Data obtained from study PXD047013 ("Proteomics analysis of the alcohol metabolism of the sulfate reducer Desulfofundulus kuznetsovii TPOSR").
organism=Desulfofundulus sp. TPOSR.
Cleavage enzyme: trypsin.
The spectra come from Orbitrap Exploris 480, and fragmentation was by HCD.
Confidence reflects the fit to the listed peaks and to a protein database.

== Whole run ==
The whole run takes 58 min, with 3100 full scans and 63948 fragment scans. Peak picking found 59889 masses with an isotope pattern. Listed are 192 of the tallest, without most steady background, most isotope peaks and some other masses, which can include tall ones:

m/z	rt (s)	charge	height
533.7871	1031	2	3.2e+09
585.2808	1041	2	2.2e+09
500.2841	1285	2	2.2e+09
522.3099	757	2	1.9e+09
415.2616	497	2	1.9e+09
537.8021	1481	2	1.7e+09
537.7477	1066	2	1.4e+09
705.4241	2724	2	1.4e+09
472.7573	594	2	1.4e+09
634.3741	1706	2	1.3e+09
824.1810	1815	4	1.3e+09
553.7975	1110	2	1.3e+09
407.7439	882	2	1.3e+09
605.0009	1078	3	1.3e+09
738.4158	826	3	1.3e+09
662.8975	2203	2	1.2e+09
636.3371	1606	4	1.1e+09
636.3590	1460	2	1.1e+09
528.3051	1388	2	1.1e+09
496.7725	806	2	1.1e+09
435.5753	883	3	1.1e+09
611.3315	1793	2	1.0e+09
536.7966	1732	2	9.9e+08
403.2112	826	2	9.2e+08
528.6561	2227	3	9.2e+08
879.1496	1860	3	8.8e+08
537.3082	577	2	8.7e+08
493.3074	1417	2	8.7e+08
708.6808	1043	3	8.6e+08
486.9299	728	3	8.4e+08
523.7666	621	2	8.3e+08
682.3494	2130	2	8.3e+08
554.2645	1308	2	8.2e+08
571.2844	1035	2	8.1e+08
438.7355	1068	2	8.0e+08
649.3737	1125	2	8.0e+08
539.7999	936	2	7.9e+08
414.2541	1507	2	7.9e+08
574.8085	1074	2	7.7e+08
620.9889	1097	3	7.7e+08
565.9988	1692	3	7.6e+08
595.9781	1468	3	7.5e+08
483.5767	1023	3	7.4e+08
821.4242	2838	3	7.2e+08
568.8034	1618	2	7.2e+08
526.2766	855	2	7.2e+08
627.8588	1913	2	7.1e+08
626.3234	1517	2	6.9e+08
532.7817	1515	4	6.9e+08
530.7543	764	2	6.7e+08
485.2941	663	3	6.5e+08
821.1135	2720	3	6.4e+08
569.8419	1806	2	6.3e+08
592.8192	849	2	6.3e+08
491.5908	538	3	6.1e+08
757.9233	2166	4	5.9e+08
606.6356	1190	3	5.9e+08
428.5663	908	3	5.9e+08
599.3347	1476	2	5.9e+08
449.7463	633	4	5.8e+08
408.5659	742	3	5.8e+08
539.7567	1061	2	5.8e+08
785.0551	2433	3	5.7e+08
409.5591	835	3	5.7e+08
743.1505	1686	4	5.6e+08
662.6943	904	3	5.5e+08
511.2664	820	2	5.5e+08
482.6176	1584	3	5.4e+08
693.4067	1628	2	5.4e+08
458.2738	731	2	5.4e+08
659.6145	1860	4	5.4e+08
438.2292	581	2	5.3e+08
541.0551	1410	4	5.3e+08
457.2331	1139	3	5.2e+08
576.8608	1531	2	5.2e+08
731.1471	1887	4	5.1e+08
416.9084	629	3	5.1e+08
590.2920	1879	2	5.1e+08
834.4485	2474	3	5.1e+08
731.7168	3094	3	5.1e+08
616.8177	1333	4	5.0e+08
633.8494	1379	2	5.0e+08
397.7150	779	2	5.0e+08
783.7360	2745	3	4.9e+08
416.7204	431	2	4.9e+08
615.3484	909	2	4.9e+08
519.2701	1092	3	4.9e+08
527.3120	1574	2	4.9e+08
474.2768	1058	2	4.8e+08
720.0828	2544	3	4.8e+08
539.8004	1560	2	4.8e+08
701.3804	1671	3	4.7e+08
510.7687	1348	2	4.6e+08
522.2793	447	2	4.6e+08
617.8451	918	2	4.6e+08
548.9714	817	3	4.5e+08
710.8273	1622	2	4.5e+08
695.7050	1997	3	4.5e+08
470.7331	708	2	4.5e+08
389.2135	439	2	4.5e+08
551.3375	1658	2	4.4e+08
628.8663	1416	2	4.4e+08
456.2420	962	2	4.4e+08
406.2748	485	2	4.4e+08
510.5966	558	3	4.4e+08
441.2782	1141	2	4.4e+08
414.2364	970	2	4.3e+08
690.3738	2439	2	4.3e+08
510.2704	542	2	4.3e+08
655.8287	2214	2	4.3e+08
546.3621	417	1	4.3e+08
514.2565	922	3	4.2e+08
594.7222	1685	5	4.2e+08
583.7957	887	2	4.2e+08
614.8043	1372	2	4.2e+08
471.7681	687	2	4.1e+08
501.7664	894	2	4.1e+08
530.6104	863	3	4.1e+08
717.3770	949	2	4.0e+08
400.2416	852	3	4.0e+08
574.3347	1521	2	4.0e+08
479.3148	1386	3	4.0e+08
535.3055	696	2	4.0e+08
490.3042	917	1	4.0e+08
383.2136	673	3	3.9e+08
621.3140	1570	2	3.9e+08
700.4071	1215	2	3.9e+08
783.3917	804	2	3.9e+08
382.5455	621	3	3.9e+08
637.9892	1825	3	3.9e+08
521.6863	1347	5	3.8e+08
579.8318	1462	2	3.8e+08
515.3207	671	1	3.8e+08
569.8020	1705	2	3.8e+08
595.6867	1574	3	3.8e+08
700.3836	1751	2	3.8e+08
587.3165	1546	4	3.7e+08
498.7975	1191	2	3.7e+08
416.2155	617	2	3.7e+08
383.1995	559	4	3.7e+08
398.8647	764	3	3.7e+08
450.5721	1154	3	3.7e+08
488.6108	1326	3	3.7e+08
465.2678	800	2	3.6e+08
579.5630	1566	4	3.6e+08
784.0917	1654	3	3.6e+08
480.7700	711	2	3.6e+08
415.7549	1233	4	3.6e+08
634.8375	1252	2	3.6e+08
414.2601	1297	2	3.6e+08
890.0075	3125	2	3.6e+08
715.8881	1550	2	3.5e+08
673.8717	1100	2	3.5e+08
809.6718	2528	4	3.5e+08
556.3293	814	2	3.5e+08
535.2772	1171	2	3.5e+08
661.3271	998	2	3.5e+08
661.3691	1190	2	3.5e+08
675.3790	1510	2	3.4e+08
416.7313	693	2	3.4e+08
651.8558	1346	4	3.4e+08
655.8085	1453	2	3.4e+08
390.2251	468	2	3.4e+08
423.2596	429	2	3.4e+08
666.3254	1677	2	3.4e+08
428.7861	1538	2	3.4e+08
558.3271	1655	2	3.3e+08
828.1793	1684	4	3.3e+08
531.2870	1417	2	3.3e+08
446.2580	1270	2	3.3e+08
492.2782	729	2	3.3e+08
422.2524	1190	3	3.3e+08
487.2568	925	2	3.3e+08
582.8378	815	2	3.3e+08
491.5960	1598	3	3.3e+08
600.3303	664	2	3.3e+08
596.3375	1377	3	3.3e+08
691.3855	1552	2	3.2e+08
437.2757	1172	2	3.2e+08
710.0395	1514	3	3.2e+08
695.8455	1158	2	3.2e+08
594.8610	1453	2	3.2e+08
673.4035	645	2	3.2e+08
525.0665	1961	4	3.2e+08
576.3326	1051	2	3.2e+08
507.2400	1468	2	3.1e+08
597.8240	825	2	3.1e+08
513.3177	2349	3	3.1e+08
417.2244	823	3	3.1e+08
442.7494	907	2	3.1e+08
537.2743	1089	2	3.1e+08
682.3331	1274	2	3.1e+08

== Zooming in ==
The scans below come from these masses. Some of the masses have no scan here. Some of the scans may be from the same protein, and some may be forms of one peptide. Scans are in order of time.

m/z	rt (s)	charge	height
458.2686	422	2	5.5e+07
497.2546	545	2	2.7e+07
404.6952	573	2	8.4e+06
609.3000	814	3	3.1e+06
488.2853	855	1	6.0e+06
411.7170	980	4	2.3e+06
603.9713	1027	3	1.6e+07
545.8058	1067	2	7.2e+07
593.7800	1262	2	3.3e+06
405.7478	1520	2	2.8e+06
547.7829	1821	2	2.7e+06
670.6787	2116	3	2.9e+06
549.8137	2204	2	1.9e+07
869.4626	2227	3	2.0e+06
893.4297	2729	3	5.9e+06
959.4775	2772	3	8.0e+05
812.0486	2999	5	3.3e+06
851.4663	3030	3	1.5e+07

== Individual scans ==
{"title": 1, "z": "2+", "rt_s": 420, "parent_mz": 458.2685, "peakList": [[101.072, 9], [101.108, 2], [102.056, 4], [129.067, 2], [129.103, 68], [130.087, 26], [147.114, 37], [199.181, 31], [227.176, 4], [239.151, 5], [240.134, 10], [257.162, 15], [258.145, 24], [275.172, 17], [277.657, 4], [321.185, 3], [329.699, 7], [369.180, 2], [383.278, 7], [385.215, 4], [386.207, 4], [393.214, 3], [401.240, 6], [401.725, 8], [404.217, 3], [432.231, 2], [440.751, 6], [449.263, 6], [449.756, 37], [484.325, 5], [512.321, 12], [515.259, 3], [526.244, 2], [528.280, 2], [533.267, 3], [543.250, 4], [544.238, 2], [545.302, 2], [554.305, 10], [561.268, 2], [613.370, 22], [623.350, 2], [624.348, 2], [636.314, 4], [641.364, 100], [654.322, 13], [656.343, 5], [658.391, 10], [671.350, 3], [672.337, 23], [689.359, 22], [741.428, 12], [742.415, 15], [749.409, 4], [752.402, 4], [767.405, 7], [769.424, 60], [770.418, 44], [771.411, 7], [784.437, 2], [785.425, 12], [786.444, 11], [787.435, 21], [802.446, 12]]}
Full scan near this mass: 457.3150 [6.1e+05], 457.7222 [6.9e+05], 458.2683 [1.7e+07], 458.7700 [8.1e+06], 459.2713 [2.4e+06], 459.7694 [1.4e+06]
What it could be:
  LIREEQK (prob. 99%)
Protein: Rubrerythrin (GFC01_13280, A0A6N7IT31, Desulfofundulus thermobenzoicus)
Ion assignments: 147.114 (y1), 275.172 (y2), 404.217 (y3), 689.359 (y5), 802.446 (y6), 401.725 (y6^2), 227.176 (b2), 383.278 (b3), 512.321 (b4), 641.364 (b5), 321.185 (b5^2), 769.424 (b6), 385.215 (b6^2), 129.103 (y1-18), 130.087 (y1-17), 257.162 (y2-18), 258.145 (y2-17), 386.207 (y3-18), 671.350 (y5-18), 672.337 (y5-17), 784.437 (y6-18), 785.425 (y6-17), 393.214 (y6-17^2), 623.350 (b5-18), 752.402 (b6-17), 199.181 (a2), 484.325 (a4), 613.370 (a5), 741.428 (a6), 449.263 (prec-18^2), 449.756 (prec-17^2), 528.280 (int. IREE), 101.072 (Imm-Q), 101.108 (Imm-K), 102.056 (Imm-E)

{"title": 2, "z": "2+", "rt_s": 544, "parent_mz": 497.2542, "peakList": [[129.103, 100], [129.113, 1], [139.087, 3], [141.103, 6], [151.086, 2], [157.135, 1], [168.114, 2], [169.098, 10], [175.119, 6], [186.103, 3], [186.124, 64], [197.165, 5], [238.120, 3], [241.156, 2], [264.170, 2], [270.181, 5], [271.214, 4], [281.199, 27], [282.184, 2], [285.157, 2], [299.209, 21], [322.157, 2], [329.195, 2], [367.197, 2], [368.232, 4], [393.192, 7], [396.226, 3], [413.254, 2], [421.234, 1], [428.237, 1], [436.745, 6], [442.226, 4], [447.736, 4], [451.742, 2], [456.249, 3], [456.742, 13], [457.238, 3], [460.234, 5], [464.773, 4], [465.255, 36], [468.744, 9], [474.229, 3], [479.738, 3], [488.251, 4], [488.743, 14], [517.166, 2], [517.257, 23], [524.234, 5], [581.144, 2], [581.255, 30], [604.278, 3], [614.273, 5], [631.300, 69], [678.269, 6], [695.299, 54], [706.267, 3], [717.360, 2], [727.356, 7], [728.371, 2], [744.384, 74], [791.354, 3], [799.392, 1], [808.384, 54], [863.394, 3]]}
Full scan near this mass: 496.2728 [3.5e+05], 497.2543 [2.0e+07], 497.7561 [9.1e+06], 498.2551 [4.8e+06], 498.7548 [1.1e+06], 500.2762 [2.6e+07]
What it could be:
  GKLNGMAM(ox)R (prob. 99%)
Protein: Glyceraldehyde-3-phosphate dehydrogenase (SAMN02745219_00963, A0A1M6DLS5, Desulfofundulus thermosubterraneus)
Ion assignments: 175.119 (y1), 322.157 (y2), 393.192 (y3), 524.234 (y4), 581.255 (y5), 695.299 (y6), 808.384 (y7), 468.744 (y8^2), 186.124 (b2), 299.209 (b3), 413.254 (b4), 329.195 (y3-64), 517.257 (y5-64), 631.300 (y6-64), 678.269 (y6-17), 744.384 (y7-64), 791.354 (y7-17), 436.745 (y8-64^2), 460.234 (y8-17^2), 168.114 (b2-18), 169.098 (b2-17), 281.199 (b3-18), 282.184 (b3-17), 396.226 (b4-17), 271.214 (a3), 465.255 (prec-64^2), 488.251 (prec-18^2), 488.743 (prec-17^2), 285.157 (int. LNG), 129.113 (Imm-R)

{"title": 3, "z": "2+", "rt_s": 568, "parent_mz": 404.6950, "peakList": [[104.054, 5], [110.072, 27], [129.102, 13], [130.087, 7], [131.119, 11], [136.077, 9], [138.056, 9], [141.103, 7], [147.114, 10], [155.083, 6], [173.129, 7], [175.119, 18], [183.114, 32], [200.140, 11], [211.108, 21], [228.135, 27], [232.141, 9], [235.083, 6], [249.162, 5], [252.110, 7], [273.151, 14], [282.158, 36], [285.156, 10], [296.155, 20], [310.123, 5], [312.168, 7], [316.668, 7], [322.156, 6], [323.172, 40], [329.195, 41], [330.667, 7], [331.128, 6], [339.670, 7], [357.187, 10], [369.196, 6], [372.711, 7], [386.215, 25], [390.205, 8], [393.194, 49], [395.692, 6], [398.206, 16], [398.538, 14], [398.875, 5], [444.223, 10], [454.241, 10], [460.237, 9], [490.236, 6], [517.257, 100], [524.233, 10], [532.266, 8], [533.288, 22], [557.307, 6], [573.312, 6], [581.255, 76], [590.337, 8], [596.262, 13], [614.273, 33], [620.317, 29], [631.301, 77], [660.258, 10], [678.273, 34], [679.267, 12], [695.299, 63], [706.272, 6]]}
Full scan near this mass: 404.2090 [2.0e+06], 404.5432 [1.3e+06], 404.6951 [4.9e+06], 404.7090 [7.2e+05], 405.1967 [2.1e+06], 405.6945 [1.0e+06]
Compared with scan 2, the neutral mass is about 185.12 Da lighter. Shared peaks include that scan's y1, y2, y3, y4, y5 and y6. Moved by the same mass: that scan's b4 to 228.135 (b2 here).
What it could be:
  LNGMAM(ox)R (prob. 99%)
Protein: Glyceraldehyde-3-phosphate dehydrogenase (SAMN02745219_00963, A0A1M6DLS5, Desulfofundulus thermosubterraneus)
Ion assignments: 175.119 (y1), 322.156 (y2), 393.194 (y3), 524.233 (y4), 581.255 (y5), 695.299 (y6), 228.135 (b2), 285.156 (b3), 329.195 (y3-64), 460.237 (y4-64), 517.257 (y5-64), 631.301 (y6-64), 678.273 (y6-17), 211.108 (b2-17), 200.140 (a2), 395.692 (prec-18^2), 104.054 (Imm-M)

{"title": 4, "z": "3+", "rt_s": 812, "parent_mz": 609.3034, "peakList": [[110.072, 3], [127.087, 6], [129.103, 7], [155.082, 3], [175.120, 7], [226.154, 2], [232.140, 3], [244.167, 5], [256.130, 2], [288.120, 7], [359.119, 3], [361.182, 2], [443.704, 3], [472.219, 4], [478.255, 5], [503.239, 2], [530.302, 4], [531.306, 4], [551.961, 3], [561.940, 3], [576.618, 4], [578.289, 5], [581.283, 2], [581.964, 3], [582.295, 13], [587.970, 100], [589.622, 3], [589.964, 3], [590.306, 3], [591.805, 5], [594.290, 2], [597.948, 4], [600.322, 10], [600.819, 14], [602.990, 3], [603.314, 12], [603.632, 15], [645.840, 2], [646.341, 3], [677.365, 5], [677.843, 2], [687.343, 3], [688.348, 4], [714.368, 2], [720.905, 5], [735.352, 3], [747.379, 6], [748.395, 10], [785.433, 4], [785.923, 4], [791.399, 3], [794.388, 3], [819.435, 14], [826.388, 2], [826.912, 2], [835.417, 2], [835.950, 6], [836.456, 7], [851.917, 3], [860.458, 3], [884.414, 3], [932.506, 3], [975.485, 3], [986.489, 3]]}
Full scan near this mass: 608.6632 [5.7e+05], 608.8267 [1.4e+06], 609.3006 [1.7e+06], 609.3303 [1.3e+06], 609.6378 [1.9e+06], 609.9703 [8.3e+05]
What it could be:
  RAEDREEFKLTM(ox)ER (prob. 90%)
Protein: Carbamoyl phosphate synthase large chain (carB, A0A1M6BTE4, Desulfofundulus thermosubterraneus)
Ion assignments: 175.120 (y1), 677.843 (y10^2), 735.352 (y11^2), 472.219 (b4), 443.704 (b7^2), 581.283 (b9^2), 688.348 (b11^2), 826.388 (b13^2), 645.840 (y10-64^2), 603.632 (prec-17^3), 646.341 (y10-64^2+i)

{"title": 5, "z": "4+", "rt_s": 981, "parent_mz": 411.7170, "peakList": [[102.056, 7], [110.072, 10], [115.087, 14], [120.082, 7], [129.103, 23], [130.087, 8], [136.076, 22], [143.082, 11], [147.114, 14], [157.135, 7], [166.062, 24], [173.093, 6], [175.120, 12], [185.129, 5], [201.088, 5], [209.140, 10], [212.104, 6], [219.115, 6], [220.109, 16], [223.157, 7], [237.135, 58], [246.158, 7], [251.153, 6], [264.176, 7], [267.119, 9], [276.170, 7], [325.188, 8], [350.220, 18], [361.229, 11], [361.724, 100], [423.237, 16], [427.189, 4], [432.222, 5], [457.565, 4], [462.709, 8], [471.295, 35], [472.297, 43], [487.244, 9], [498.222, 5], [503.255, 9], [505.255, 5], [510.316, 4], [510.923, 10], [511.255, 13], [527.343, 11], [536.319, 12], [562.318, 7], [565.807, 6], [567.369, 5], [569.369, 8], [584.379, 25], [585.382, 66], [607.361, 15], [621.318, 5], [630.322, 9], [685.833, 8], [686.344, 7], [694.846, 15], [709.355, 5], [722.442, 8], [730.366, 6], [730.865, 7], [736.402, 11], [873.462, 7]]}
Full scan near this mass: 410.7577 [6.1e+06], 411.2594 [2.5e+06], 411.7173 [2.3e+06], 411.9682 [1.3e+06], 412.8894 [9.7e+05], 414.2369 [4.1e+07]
What it could be:
  LAAEEKEHEAIFTR (prob. 99%)
Protein: Rubrerythrin (GFC01_13280, A0A6N7IT31, Desulfofundulus thermobenzoicus)
Ion assignments: 175.120 (y1), 276.170 (y2), 423.237 (y3), 536.319 (y4), 607.361 (y5), 736.402 (y6), 873.462 (y7), 565.807 (y9^2), 630.322 (y10^2), 694.846 (y11^2), 730.366 (y12^2), 487.244 (y12^3), 510.923 (y13^3), 185.129 (b2), 621.318 (y10-18^2), 685.833 (y11-18^2), 686.344 (y11-17^2), 157.135 (a2), 102.056 (Imm-E), 110.072 (Imm-H), 120.082 (Imm-F), 511.255 (y13^3+i), 730.865 (y12^2+i)

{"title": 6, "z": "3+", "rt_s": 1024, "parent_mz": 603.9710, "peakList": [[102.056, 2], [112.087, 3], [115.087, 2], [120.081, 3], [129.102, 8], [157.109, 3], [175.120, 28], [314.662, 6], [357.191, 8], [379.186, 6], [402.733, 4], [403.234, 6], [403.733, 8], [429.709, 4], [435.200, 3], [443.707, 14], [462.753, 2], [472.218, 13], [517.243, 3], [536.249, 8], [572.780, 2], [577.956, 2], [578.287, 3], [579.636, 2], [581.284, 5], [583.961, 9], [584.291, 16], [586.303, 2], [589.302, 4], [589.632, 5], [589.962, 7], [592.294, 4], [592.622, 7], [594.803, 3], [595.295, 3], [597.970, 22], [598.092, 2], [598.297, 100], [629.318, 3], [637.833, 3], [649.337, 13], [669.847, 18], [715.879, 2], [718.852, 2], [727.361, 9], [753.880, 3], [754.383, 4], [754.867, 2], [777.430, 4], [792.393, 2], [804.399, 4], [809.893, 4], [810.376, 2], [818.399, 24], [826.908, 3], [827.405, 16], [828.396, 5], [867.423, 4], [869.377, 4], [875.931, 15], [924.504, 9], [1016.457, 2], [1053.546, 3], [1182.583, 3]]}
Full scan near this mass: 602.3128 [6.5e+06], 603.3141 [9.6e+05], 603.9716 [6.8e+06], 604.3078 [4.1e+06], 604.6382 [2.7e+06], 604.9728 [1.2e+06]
Against scan 4, this peptide measures about 16.00 Da lighter. The peaks in common include that scan's b4, b7^2, b9^2 and y1. Shifted by that mass, divided by the ion's charge: scan 4's b13^2 to 818.399, y10^2 to 669.847, y11^2 to 727.361.
What it could be:
  RAEDREEFKLTMER (prob. 99%)
Protein: Carbamoyl phosphate synthase large chain (carB, A0A1M6BTE4, Desulfofundulus thermosubterraneus)
Ion assignments: 175.120 (y1), 435.200 (y3), 536.249 (y4), 649.337 (y5), 777.430 (y6), 924.504 (y7), 462.753 (y7^2), 1053.546 (y8), 1182.583 (y9), 669.847 (y10^2), 727.361 (y11^2), 827.405 (y13^2), 357.191 (b3), 472.218 (b4), 314.662 (b5^2), 379.186 (b6^2), 443.707 (b7^2), 517.243 (b8^2), 581.284 (b9^2), 637.833 (b10^2), 753.880 (b12^2), 818.399 (b13^2), 157.109 (y1-18), 718.852 (y11-17^2), 869.377 (b7-17), 1016.457 (b8-17), 572.780 (b9-17^2), 629.318 (b10-17^2), 809.893 (b13-17^2), 597.970 (prec-18^3), 598.297 (prec-17^3), 102.056 (Imm-E), 112.087 (Imm-R-17), 120.081 (Imm-F), 754.383 (b12^2+i)

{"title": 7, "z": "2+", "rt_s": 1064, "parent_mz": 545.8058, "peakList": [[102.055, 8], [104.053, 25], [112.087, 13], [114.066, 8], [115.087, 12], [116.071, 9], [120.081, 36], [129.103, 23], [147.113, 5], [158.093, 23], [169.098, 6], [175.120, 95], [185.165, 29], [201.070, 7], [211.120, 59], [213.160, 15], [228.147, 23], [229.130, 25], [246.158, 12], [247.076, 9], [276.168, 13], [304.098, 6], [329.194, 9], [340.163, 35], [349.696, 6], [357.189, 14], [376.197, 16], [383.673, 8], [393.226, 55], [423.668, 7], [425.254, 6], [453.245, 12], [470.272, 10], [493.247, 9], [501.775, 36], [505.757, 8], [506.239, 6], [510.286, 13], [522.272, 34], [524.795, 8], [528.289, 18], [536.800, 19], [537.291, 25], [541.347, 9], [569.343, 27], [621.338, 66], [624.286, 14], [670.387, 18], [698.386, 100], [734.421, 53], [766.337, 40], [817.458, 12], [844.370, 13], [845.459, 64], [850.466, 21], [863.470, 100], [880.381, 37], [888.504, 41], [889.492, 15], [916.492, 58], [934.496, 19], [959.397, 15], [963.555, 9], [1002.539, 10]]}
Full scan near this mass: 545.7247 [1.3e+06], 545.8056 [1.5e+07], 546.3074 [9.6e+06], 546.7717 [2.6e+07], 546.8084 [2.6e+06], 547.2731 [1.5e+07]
What it could be:
  AREIVEFAR (prob. 99%)
Protein: Rubrerythrin (GFC01_13280, A0A6N7IT31, Desulfofundulus thermobenzoicus)
Ion assignments: 175.120 (y1), 246.158 (y2), 393.226 (y3), 522.272 (y4), 621.338 (y5), 734.421 (y6), 863.470 (y7), 510.286 (y8^2), 228.147 (b2), 357.189 (b3), 470.272 (b4), 569.343 (b5), 698.386 (b6), 349.696 (b6^2), 845.459 (b7), 916.492 (b8), 158.093 (y1-17), 229.130 (y2-17), 376.197 (y3-17), 1002.539 (y8-17), 501.775 (y8-17^2), 211.120 (b2-17), 340.163 (b3-17), 453.245 (b4-17), 276.168 (b5-18^2), 329.194 (a3), 541.347 (a5), 670.387 (a6), 817.458 (a7), 536.800 (prec-18^2), 537.291 (prec-17^2), 185.165 (int. IV-28), 213.160 (int. IV), 102.055 (Imm-E), 112.087 (Imm-R-17), 120.081 (Imm-F)
Likely interfering peptide: MDGYMMQSK/2 at m/z 545.72, with 147.113 (y1), 247.076 (b2), 304.098 (b3), 493.247 (y4), 624.286 (y5), 844.370 (y7), 959.397 (y8)

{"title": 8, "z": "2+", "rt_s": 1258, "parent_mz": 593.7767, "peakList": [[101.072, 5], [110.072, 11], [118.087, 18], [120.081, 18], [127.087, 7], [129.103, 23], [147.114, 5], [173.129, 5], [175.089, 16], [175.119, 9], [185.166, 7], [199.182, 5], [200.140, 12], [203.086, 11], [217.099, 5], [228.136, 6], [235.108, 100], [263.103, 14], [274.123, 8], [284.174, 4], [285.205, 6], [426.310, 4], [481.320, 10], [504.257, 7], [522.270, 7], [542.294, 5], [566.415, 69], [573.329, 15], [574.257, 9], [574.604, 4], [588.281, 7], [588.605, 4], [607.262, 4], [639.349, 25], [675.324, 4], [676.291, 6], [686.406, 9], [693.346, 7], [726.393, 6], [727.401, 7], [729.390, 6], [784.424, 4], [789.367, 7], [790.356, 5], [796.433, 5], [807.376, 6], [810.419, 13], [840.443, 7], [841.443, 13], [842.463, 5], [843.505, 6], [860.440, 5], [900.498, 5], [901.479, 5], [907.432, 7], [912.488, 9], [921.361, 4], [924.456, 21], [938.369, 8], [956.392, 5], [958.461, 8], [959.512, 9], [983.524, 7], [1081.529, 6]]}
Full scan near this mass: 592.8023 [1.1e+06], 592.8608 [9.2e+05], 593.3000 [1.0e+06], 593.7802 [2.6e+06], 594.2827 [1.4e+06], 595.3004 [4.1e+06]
What it could be:
  DFNGNPHSSIV (prob. 90%)
Protein: Glyceraldehyde-3-phosphate dehydrogenase (SAMN02745219_00963, A0A1M6DLS5, Desulfofundulus thermosubterraneus)
Ion assignments: 118.087 (y1), 542.294 (y5), 639.349 (y6), 810.419 (y8), 924.456 (y9), 263.103 (b2), 956.392 (b9), 907.432 (y9-17), 938.369 (b9-18), 235.108 (a2), 522.270 (int. PHSSI), 110.072 (Imm-H), 120.081 (Imm-F)

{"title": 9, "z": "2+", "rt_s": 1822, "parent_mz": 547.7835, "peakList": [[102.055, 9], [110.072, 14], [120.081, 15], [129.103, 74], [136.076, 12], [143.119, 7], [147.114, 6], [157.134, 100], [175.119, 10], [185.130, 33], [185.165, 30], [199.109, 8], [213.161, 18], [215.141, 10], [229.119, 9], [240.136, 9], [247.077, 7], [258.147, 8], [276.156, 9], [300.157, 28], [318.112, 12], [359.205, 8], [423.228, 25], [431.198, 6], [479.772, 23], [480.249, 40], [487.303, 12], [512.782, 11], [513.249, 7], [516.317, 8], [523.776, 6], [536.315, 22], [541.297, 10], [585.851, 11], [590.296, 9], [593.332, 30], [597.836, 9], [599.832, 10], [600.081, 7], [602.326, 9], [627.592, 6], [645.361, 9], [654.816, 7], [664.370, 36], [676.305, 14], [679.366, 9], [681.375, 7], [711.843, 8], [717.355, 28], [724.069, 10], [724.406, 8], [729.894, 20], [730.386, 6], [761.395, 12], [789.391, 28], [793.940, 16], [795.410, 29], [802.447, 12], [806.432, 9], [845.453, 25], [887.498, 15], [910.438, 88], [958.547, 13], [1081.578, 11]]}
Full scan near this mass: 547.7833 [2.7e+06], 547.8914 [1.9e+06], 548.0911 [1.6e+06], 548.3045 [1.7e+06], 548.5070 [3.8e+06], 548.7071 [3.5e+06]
What it could be:
  ALDMAIGFEK (prob. 99%)
Protein: Rubrerythrin (GFC01_13280, A0A6N7IT31, Desulfofundulus thermobenzoicus)
Ion assignments: 147.114 (y1), 276.156 (y2), 423.228 (y3), 480.249 (y4), 593.332 (y5), 664.370 (y6), 795.410 (y7), 910.438 (y8), 185.130 (b2), 300.157 (b3), 431.198 (b4), 129.103 (y1-18), 258.147 (y2-18), 157.134 (a2), 229.119 (int. LD), 247.077 (int. DM), 318.112 (int. DMA), 102.055 (Imm-E), 120.081 (Imm-F)

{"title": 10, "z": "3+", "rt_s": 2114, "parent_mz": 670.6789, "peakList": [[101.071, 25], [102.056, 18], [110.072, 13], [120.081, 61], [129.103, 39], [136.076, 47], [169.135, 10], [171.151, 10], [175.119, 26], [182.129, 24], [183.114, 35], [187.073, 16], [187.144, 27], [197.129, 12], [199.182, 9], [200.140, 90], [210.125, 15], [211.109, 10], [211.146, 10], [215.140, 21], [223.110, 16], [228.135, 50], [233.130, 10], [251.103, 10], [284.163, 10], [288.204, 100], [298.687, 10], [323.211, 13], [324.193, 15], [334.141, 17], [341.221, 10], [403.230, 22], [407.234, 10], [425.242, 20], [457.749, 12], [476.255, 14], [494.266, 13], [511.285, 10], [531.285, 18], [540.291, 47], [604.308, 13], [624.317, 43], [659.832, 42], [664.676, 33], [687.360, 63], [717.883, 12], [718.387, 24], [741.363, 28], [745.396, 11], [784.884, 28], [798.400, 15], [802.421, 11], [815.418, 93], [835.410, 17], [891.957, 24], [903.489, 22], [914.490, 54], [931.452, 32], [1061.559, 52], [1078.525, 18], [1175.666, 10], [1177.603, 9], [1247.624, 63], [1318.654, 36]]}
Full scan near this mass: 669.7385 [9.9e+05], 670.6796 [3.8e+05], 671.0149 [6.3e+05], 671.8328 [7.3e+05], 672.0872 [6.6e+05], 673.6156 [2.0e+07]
What it could be:
  QVLTSYAGEFVQFHDLR (prob. 99%)
Protein: Cation diffusion facilitator family transporter (SAMN02745219_01950, A0A1M6H990, Desulfofundulus thermosubterraneus)
Ion assignments: 175.119 (y1), 288.204 (y2), 403.230 (y3), 540.291 (y4), 687.360 (y5), 815.418 (y6), 914.490 (y7), 457.749 (y7^2), 1061.559 (y8), 531.285 (y8^2), 1247.624 (y10), 624.317 (y10^2), 1318.654 (y11), 659.832 (y11^2), 741.363 (y12^2), 784.884 (y13^2), 835.410 (y14^2), 891.957 (y15^2), 228.135 (b2), 341.221 (b3), 798.400 (y6-17), 210.125 (b2-18), 211.109 (b2-17), 323.211 (b3-18), 324.193 (b3-17), 425.242 (b4-17), 511.285 (b5-18), 745.396 (b7-18), 802.421 (b8-18), 931.452 (b9-18), 1078.525 (b10-18), 1177.603 (b11-18), 101.071 (a1), 200.140 (a2), 664.676 (prec-18^3), 187.073 (int. GE), 187.144 (int. LT-28), 197.129 (int. LT-18), 215.140 (int. LT), 223.110 (int. SY-28), 251.103 (int. SY), 334.141 (int. GEF), 102.056 (Imm-E), 110.072 (Imm-H), 120.081 (Imm-F), 136.076 (Imm-Y)

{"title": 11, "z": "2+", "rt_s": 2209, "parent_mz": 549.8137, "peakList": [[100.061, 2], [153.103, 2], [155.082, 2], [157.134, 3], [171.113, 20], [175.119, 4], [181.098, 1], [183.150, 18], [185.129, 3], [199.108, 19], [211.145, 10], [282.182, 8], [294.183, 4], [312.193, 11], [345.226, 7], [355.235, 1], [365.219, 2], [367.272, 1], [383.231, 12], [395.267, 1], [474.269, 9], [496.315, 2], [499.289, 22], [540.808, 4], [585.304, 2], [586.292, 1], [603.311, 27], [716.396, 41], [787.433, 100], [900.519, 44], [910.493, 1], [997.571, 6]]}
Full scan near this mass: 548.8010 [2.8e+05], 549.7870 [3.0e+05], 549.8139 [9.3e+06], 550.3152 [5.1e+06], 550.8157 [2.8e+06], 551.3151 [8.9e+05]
What it could be: none found

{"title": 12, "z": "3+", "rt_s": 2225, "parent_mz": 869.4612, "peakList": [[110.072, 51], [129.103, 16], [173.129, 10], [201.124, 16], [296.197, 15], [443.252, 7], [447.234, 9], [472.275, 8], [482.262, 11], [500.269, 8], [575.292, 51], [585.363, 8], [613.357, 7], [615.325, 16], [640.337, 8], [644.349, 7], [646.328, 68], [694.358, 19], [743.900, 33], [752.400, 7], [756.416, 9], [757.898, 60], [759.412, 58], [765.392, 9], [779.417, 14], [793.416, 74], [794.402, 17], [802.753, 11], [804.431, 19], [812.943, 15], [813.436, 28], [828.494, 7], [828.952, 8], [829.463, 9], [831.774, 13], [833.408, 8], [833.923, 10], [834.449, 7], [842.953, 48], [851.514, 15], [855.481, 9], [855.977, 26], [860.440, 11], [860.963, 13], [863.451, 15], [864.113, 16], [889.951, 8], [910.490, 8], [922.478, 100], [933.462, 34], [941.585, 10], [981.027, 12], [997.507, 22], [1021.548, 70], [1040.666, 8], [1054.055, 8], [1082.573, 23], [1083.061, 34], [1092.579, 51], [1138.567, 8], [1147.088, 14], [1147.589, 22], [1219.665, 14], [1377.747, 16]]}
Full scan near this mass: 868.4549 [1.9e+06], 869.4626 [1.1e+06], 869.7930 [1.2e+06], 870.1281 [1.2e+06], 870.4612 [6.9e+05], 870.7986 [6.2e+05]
What it could be: no confident match

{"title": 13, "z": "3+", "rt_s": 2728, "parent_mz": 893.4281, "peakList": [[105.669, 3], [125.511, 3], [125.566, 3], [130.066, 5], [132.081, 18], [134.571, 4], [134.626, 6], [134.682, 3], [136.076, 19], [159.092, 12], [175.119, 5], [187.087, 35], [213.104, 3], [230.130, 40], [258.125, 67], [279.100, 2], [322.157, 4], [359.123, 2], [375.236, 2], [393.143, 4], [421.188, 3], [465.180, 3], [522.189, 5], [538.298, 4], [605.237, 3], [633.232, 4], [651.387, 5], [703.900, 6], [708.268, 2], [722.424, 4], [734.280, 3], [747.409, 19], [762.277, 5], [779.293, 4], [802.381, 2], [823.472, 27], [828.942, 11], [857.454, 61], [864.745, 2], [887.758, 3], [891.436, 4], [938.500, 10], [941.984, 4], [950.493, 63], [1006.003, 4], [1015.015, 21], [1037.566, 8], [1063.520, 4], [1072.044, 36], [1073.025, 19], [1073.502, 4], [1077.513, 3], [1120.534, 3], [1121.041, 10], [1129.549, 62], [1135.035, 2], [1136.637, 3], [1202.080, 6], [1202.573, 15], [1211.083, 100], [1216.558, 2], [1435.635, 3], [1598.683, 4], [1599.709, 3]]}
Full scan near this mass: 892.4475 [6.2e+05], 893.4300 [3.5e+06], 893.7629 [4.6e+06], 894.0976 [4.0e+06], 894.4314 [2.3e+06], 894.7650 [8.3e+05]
What it could be:
  AWYDNEWGYSNRVVDTALYLSR (prob. 99%)
Protein: Glyceraldehyde-3-phosphate dehydrogenase (SAMN02745219_00963, A0A1M6DLS5, Desulfofundulus thermosubterraneus)
Ion assignments: 175.119 (y1), 375.236 (y3), 538.298 (y4), 651.387 (y5), 722.424 (y6), 823.472 (y7), 938.500 (y8), 1037.566 (y9), 1136.637 (y10), 703.900 (y12^2), 747.409 (y13^2), 828.942 (y14^2), 857.454 (y15^2), 950.493 (y16^2), 1015.015 (y17^2), 1072.044 (y18^2), 1129.549 (y19^2), 1211.083 (y20^2), 258.125 (b2), 421.188 (b3), 941.984 (y16-17^2), 1006.003 (y17-18^2), 1063.520 (y18-17^2), 1120.534 (y19-18^2), 1121.041 (y19-17^2), 1202.080 (y20-18^2), 1202.573 (y20-17^2), 633.232 (b5-17), 762.277 (b6-17), 230.130 (a2), 887.758 (prec-17^3), 279.100 (int. YD), 359.123 (int. DNE), 393.143 (int. YDN), 465.180 (int. WYD), 522.189 (int. YDNE), 136.076 (Imm-Y), 159.092 (Imm-W)

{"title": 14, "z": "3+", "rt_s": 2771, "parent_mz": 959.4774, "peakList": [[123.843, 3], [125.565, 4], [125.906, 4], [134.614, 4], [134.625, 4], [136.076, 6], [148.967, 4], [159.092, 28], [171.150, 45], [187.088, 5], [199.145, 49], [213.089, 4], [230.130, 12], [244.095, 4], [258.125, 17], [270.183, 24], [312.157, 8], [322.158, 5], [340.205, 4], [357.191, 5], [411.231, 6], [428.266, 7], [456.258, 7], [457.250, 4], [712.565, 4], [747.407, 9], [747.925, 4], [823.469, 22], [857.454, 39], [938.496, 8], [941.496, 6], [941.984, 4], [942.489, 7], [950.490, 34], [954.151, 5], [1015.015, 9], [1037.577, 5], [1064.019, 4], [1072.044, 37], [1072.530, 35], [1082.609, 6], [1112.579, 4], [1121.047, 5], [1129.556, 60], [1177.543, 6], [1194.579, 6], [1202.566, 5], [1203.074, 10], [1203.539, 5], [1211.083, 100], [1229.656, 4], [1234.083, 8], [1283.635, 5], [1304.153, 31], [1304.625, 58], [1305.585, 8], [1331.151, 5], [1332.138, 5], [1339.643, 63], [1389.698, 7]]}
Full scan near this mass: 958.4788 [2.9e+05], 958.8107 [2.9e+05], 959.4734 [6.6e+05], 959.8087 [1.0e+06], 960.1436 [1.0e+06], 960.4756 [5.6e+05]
Relative to scan 13, this peptide measures about 198.15 Da heavier. The peaks in common include that scan's y9, y13^2, y15^2, y16^2, y17^2, y18^2, y19^2 and y20^2.
What it could be:
  VVAWYDNEWGYSNRVVDTALYLSR (prob. 99%)
Protein: Glyceraldehyde-3-phosphate dehydrogenase (SAMN02745219_00963, A0A1M6DLS5, Desulfofundulus thermosubterraneus)
Ion assignments: 823.469 (y7), 938.496 (y8), 1037.577 (y9), 747.407 (y13^2), 857.454 (y15^2), 950.490 (y16^2), 1015.015 (y17^2), 1072.044 (y18^2), 1129.556 (y19^2), 1211.083 (y20^2), 1339.643 (y22^2), 199.145 (b2), 270.183 (b3), 456.258 (b4), 941.496 (y16-18^2), 941.984 (y16-17^2), 1121.047 (y19-17^2), 1202.566 (y20-17^2), 171.150 (a2), 428.266 (a4), 230.130 (int. AW-28), 244.095 (int. NE), 258.125 (int. AW), 357.191 (int. VAW), 136.076 (Imm-Y), 159.092 (Imm-W), 942.489 (y16-17^2+i), 1203.074 (y20-17^2+i)

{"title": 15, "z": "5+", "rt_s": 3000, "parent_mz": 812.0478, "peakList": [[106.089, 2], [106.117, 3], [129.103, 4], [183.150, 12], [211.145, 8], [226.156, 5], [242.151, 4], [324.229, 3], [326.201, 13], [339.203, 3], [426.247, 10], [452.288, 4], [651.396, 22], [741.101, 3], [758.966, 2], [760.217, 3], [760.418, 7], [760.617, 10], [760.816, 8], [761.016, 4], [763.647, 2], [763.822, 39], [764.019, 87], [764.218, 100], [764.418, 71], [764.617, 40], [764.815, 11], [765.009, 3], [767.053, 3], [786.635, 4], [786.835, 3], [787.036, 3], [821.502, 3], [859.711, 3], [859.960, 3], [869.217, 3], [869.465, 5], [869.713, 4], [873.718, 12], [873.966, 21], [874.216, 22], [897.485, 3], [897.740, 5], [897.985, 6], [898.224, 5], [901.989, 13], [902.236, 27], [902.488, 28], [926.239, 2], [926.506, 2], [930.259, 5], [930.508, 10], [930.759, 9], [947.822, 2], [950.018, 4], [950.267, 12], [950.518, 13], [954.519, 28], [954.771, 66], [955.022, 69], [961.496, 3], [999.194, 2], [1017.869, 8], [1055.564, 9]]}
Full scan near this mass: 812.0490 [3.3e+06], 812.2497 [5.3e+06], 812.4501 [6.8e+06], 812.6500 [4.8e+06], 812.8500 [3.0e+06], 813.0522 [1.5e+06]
What it could be:
  AGIPVLGTAVEDIDRAEDRERFDQLLIELGIPKPPGR (prob. 60%)
Protein: a variant or close relative of Carbamoyl phosphate synthase large chain (carB, A0A1M6BTE4, Desulfofundulus thermosubterraneus), if the peptide is right
Ion assignments: 426.247 (y4), 651.396 (y6), 326.201 (y6^2), 821.502 (y8), 763.822 (y34^5), 242.151 (b3), 339.203 (b4), 764.019 (y34^5+i), 764.218 (y34^5+2i), 764.418 (y34^5+3i)

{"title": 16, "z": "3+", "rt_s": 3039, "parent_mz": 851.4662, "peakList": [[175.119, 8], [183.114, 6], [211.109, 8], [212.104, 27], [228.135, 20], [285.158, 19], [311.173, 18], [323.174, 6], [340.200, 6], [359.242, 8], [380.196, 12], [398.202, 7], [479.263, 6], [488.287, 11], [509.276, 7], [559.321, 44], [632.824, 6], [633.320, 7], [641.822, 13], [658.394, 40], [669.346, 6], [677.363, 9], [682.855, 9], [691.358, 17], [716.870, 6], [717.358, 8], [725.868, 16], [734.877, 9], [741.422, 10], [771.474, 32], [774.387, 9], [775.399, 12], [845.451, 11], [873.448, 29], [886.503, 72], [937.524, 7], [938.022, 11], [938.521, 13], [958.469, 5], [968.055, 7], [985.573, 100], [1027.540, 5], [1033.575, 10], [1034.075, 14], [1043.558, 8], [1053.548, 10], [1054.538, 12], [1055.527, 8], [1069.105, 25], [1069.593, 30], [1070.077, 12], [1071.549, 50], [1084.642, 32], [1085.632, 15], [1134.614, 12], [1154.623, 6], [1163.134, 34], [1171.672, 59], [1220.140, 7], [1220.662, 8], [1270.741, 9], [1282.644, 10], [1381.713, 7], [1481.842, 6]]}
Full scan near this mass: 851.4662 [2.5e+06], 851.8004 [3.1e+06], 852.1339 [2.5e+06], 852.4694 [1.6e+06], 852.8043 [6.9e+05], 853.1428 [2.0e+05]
Against scan 3, the neutral mass is about 1744.00 Da heavier. The peaks in common include that scan's b2, b3 and y1.
What it could be:
  LNGMAMRVPTPNVSVVDLVAELAR (prob. 99%)
Protein: Glyceraldehyde-3-phosphate dehydrogenase (SAMN02745219_00963, A0A1M6DLS5, Desulfofundulus thermosubterraneus)
Ion assignments: 175.119 (y1), 359.242 (y3), 488.287 (y4), 559.321 (y5), 658.394 (y6), 771.474 (y7), 886.503 (y8), 985.573 (y9), 1084.642 (y10), 1171.672 (y11), 1270.741 (y12), 1481.842 (y14), 741.422 (y14^2), 968.055 (y18^2), 1033.575 (y19^2), 1069.105 (y20^2), 1134.614 (y21^2), 1163.134 (y22^2), 1220.140 (y23^2), 228.135 (b2), 285.158 (b3), 774.387 (b7), 873.448 (b8), 1071.549 (b10), 1282.644 (b12), 641.822 (b12^2), 1381.713 (b13), 691.358 (b13^2), 734.877 (b14^2), 211.109 (b2-17), 1053.548 (b10-18), 632.824 (b12-18^2), 633.320 (b12-17^2), 682.855 (b13-17^2), 725.868 (b14-18^2), 775.399 (b15-18^2), 1043.558 (a10), 845.451 (prec-18^3), 212.104 (int. PN), 311.173 (int. PNV), 398.202 (int. PNVS), 509.276 (int. PTPNV), 1034.075 (y19^2+i)

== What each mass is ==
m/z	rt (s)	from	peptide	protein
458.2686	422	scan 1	LIREEQK	Rubrerythrin (A0A6N7IT31)
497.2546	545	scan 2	GKLNGMAM(ox)R	Glyceraldehyde-3-phosphate dehydrogenase (A0A1M6DLS5)
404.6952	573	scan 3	LNGMAM(ox)R	Glyceraldehyde-3-phosphate dehydrogenase (A0A1M6DLS5)
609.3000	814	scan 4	RAEDREEFKLTM(ox)ER	carB
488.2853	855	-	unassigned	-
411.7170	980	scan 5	LAAEEKEHEAIFTR	Rubrerythrin (A0A6N7IT31)
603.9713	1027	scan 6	RAEDREEFKLTMER	carB
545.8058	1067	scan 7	AREIVEFAR	Rubrerythrin (A0A6N7IT31)
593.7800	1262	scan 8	DFNGNPHSSIV	Glyceraldehyde-3-phosphate dehydrogenase (A0A1M6DLS5)
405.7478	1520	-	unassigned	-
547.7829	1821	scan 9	ALDMAIGFEK	Rubrerythrin (A0A6N7IT31)
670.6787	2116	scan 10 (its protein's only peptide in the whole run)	QVLTSYAGEFVQFHDLR	Cation diffusion facilitator family transporter (A0A1M6H990) (rests on one peptide)
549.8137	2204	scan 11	unassigned	-
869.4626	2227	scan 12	unassigned	-
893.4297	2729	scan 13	AWYDNEWGYSNRVVDTALYLSR	Glyceraldehyde-3-phosphate dehydrogenase (A0A1M6DLS5)
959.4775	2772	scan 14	VVAWYDNEWGYSNRVVDTALYLSR	Glyceraldehyde-3-phosphate dehydrogenase (A0A1M6DLS5)
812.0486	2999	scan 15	AGIPVLGTAVEDIDRAEDRERFDQLLIELGIPKPPGR (uncertain)	a variant or close relative of carB, if the peptide is right
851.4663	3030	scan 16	LNGMAMRVPTPNVSVVDLVAELAR	Glyceraldehyde-3-phosphate dehydrogenase (A0A1M6DLS5)

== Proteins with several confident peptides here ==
- Scans 1, 5, 7 and 9: 4 peptides of Rubrerythrin (GFC01_13280, A0A6N7IT31, Desulfofundulus thermobenzoicus). These scans cover residues 6-14, 43-56, 106-115 and 139-145 of its 159 residues.
- Scans 2, 3, 8, 13, 14 and 16: 6 peptides of Glyceraldehyde-3-phosphate dehydrogenase (SAMN02745219_00963, A0A1M6DLS5, Desulfofundulus thermosubterraneus). These scans cover residues 225-250, 284-294 and 309-332 of its 335 residues.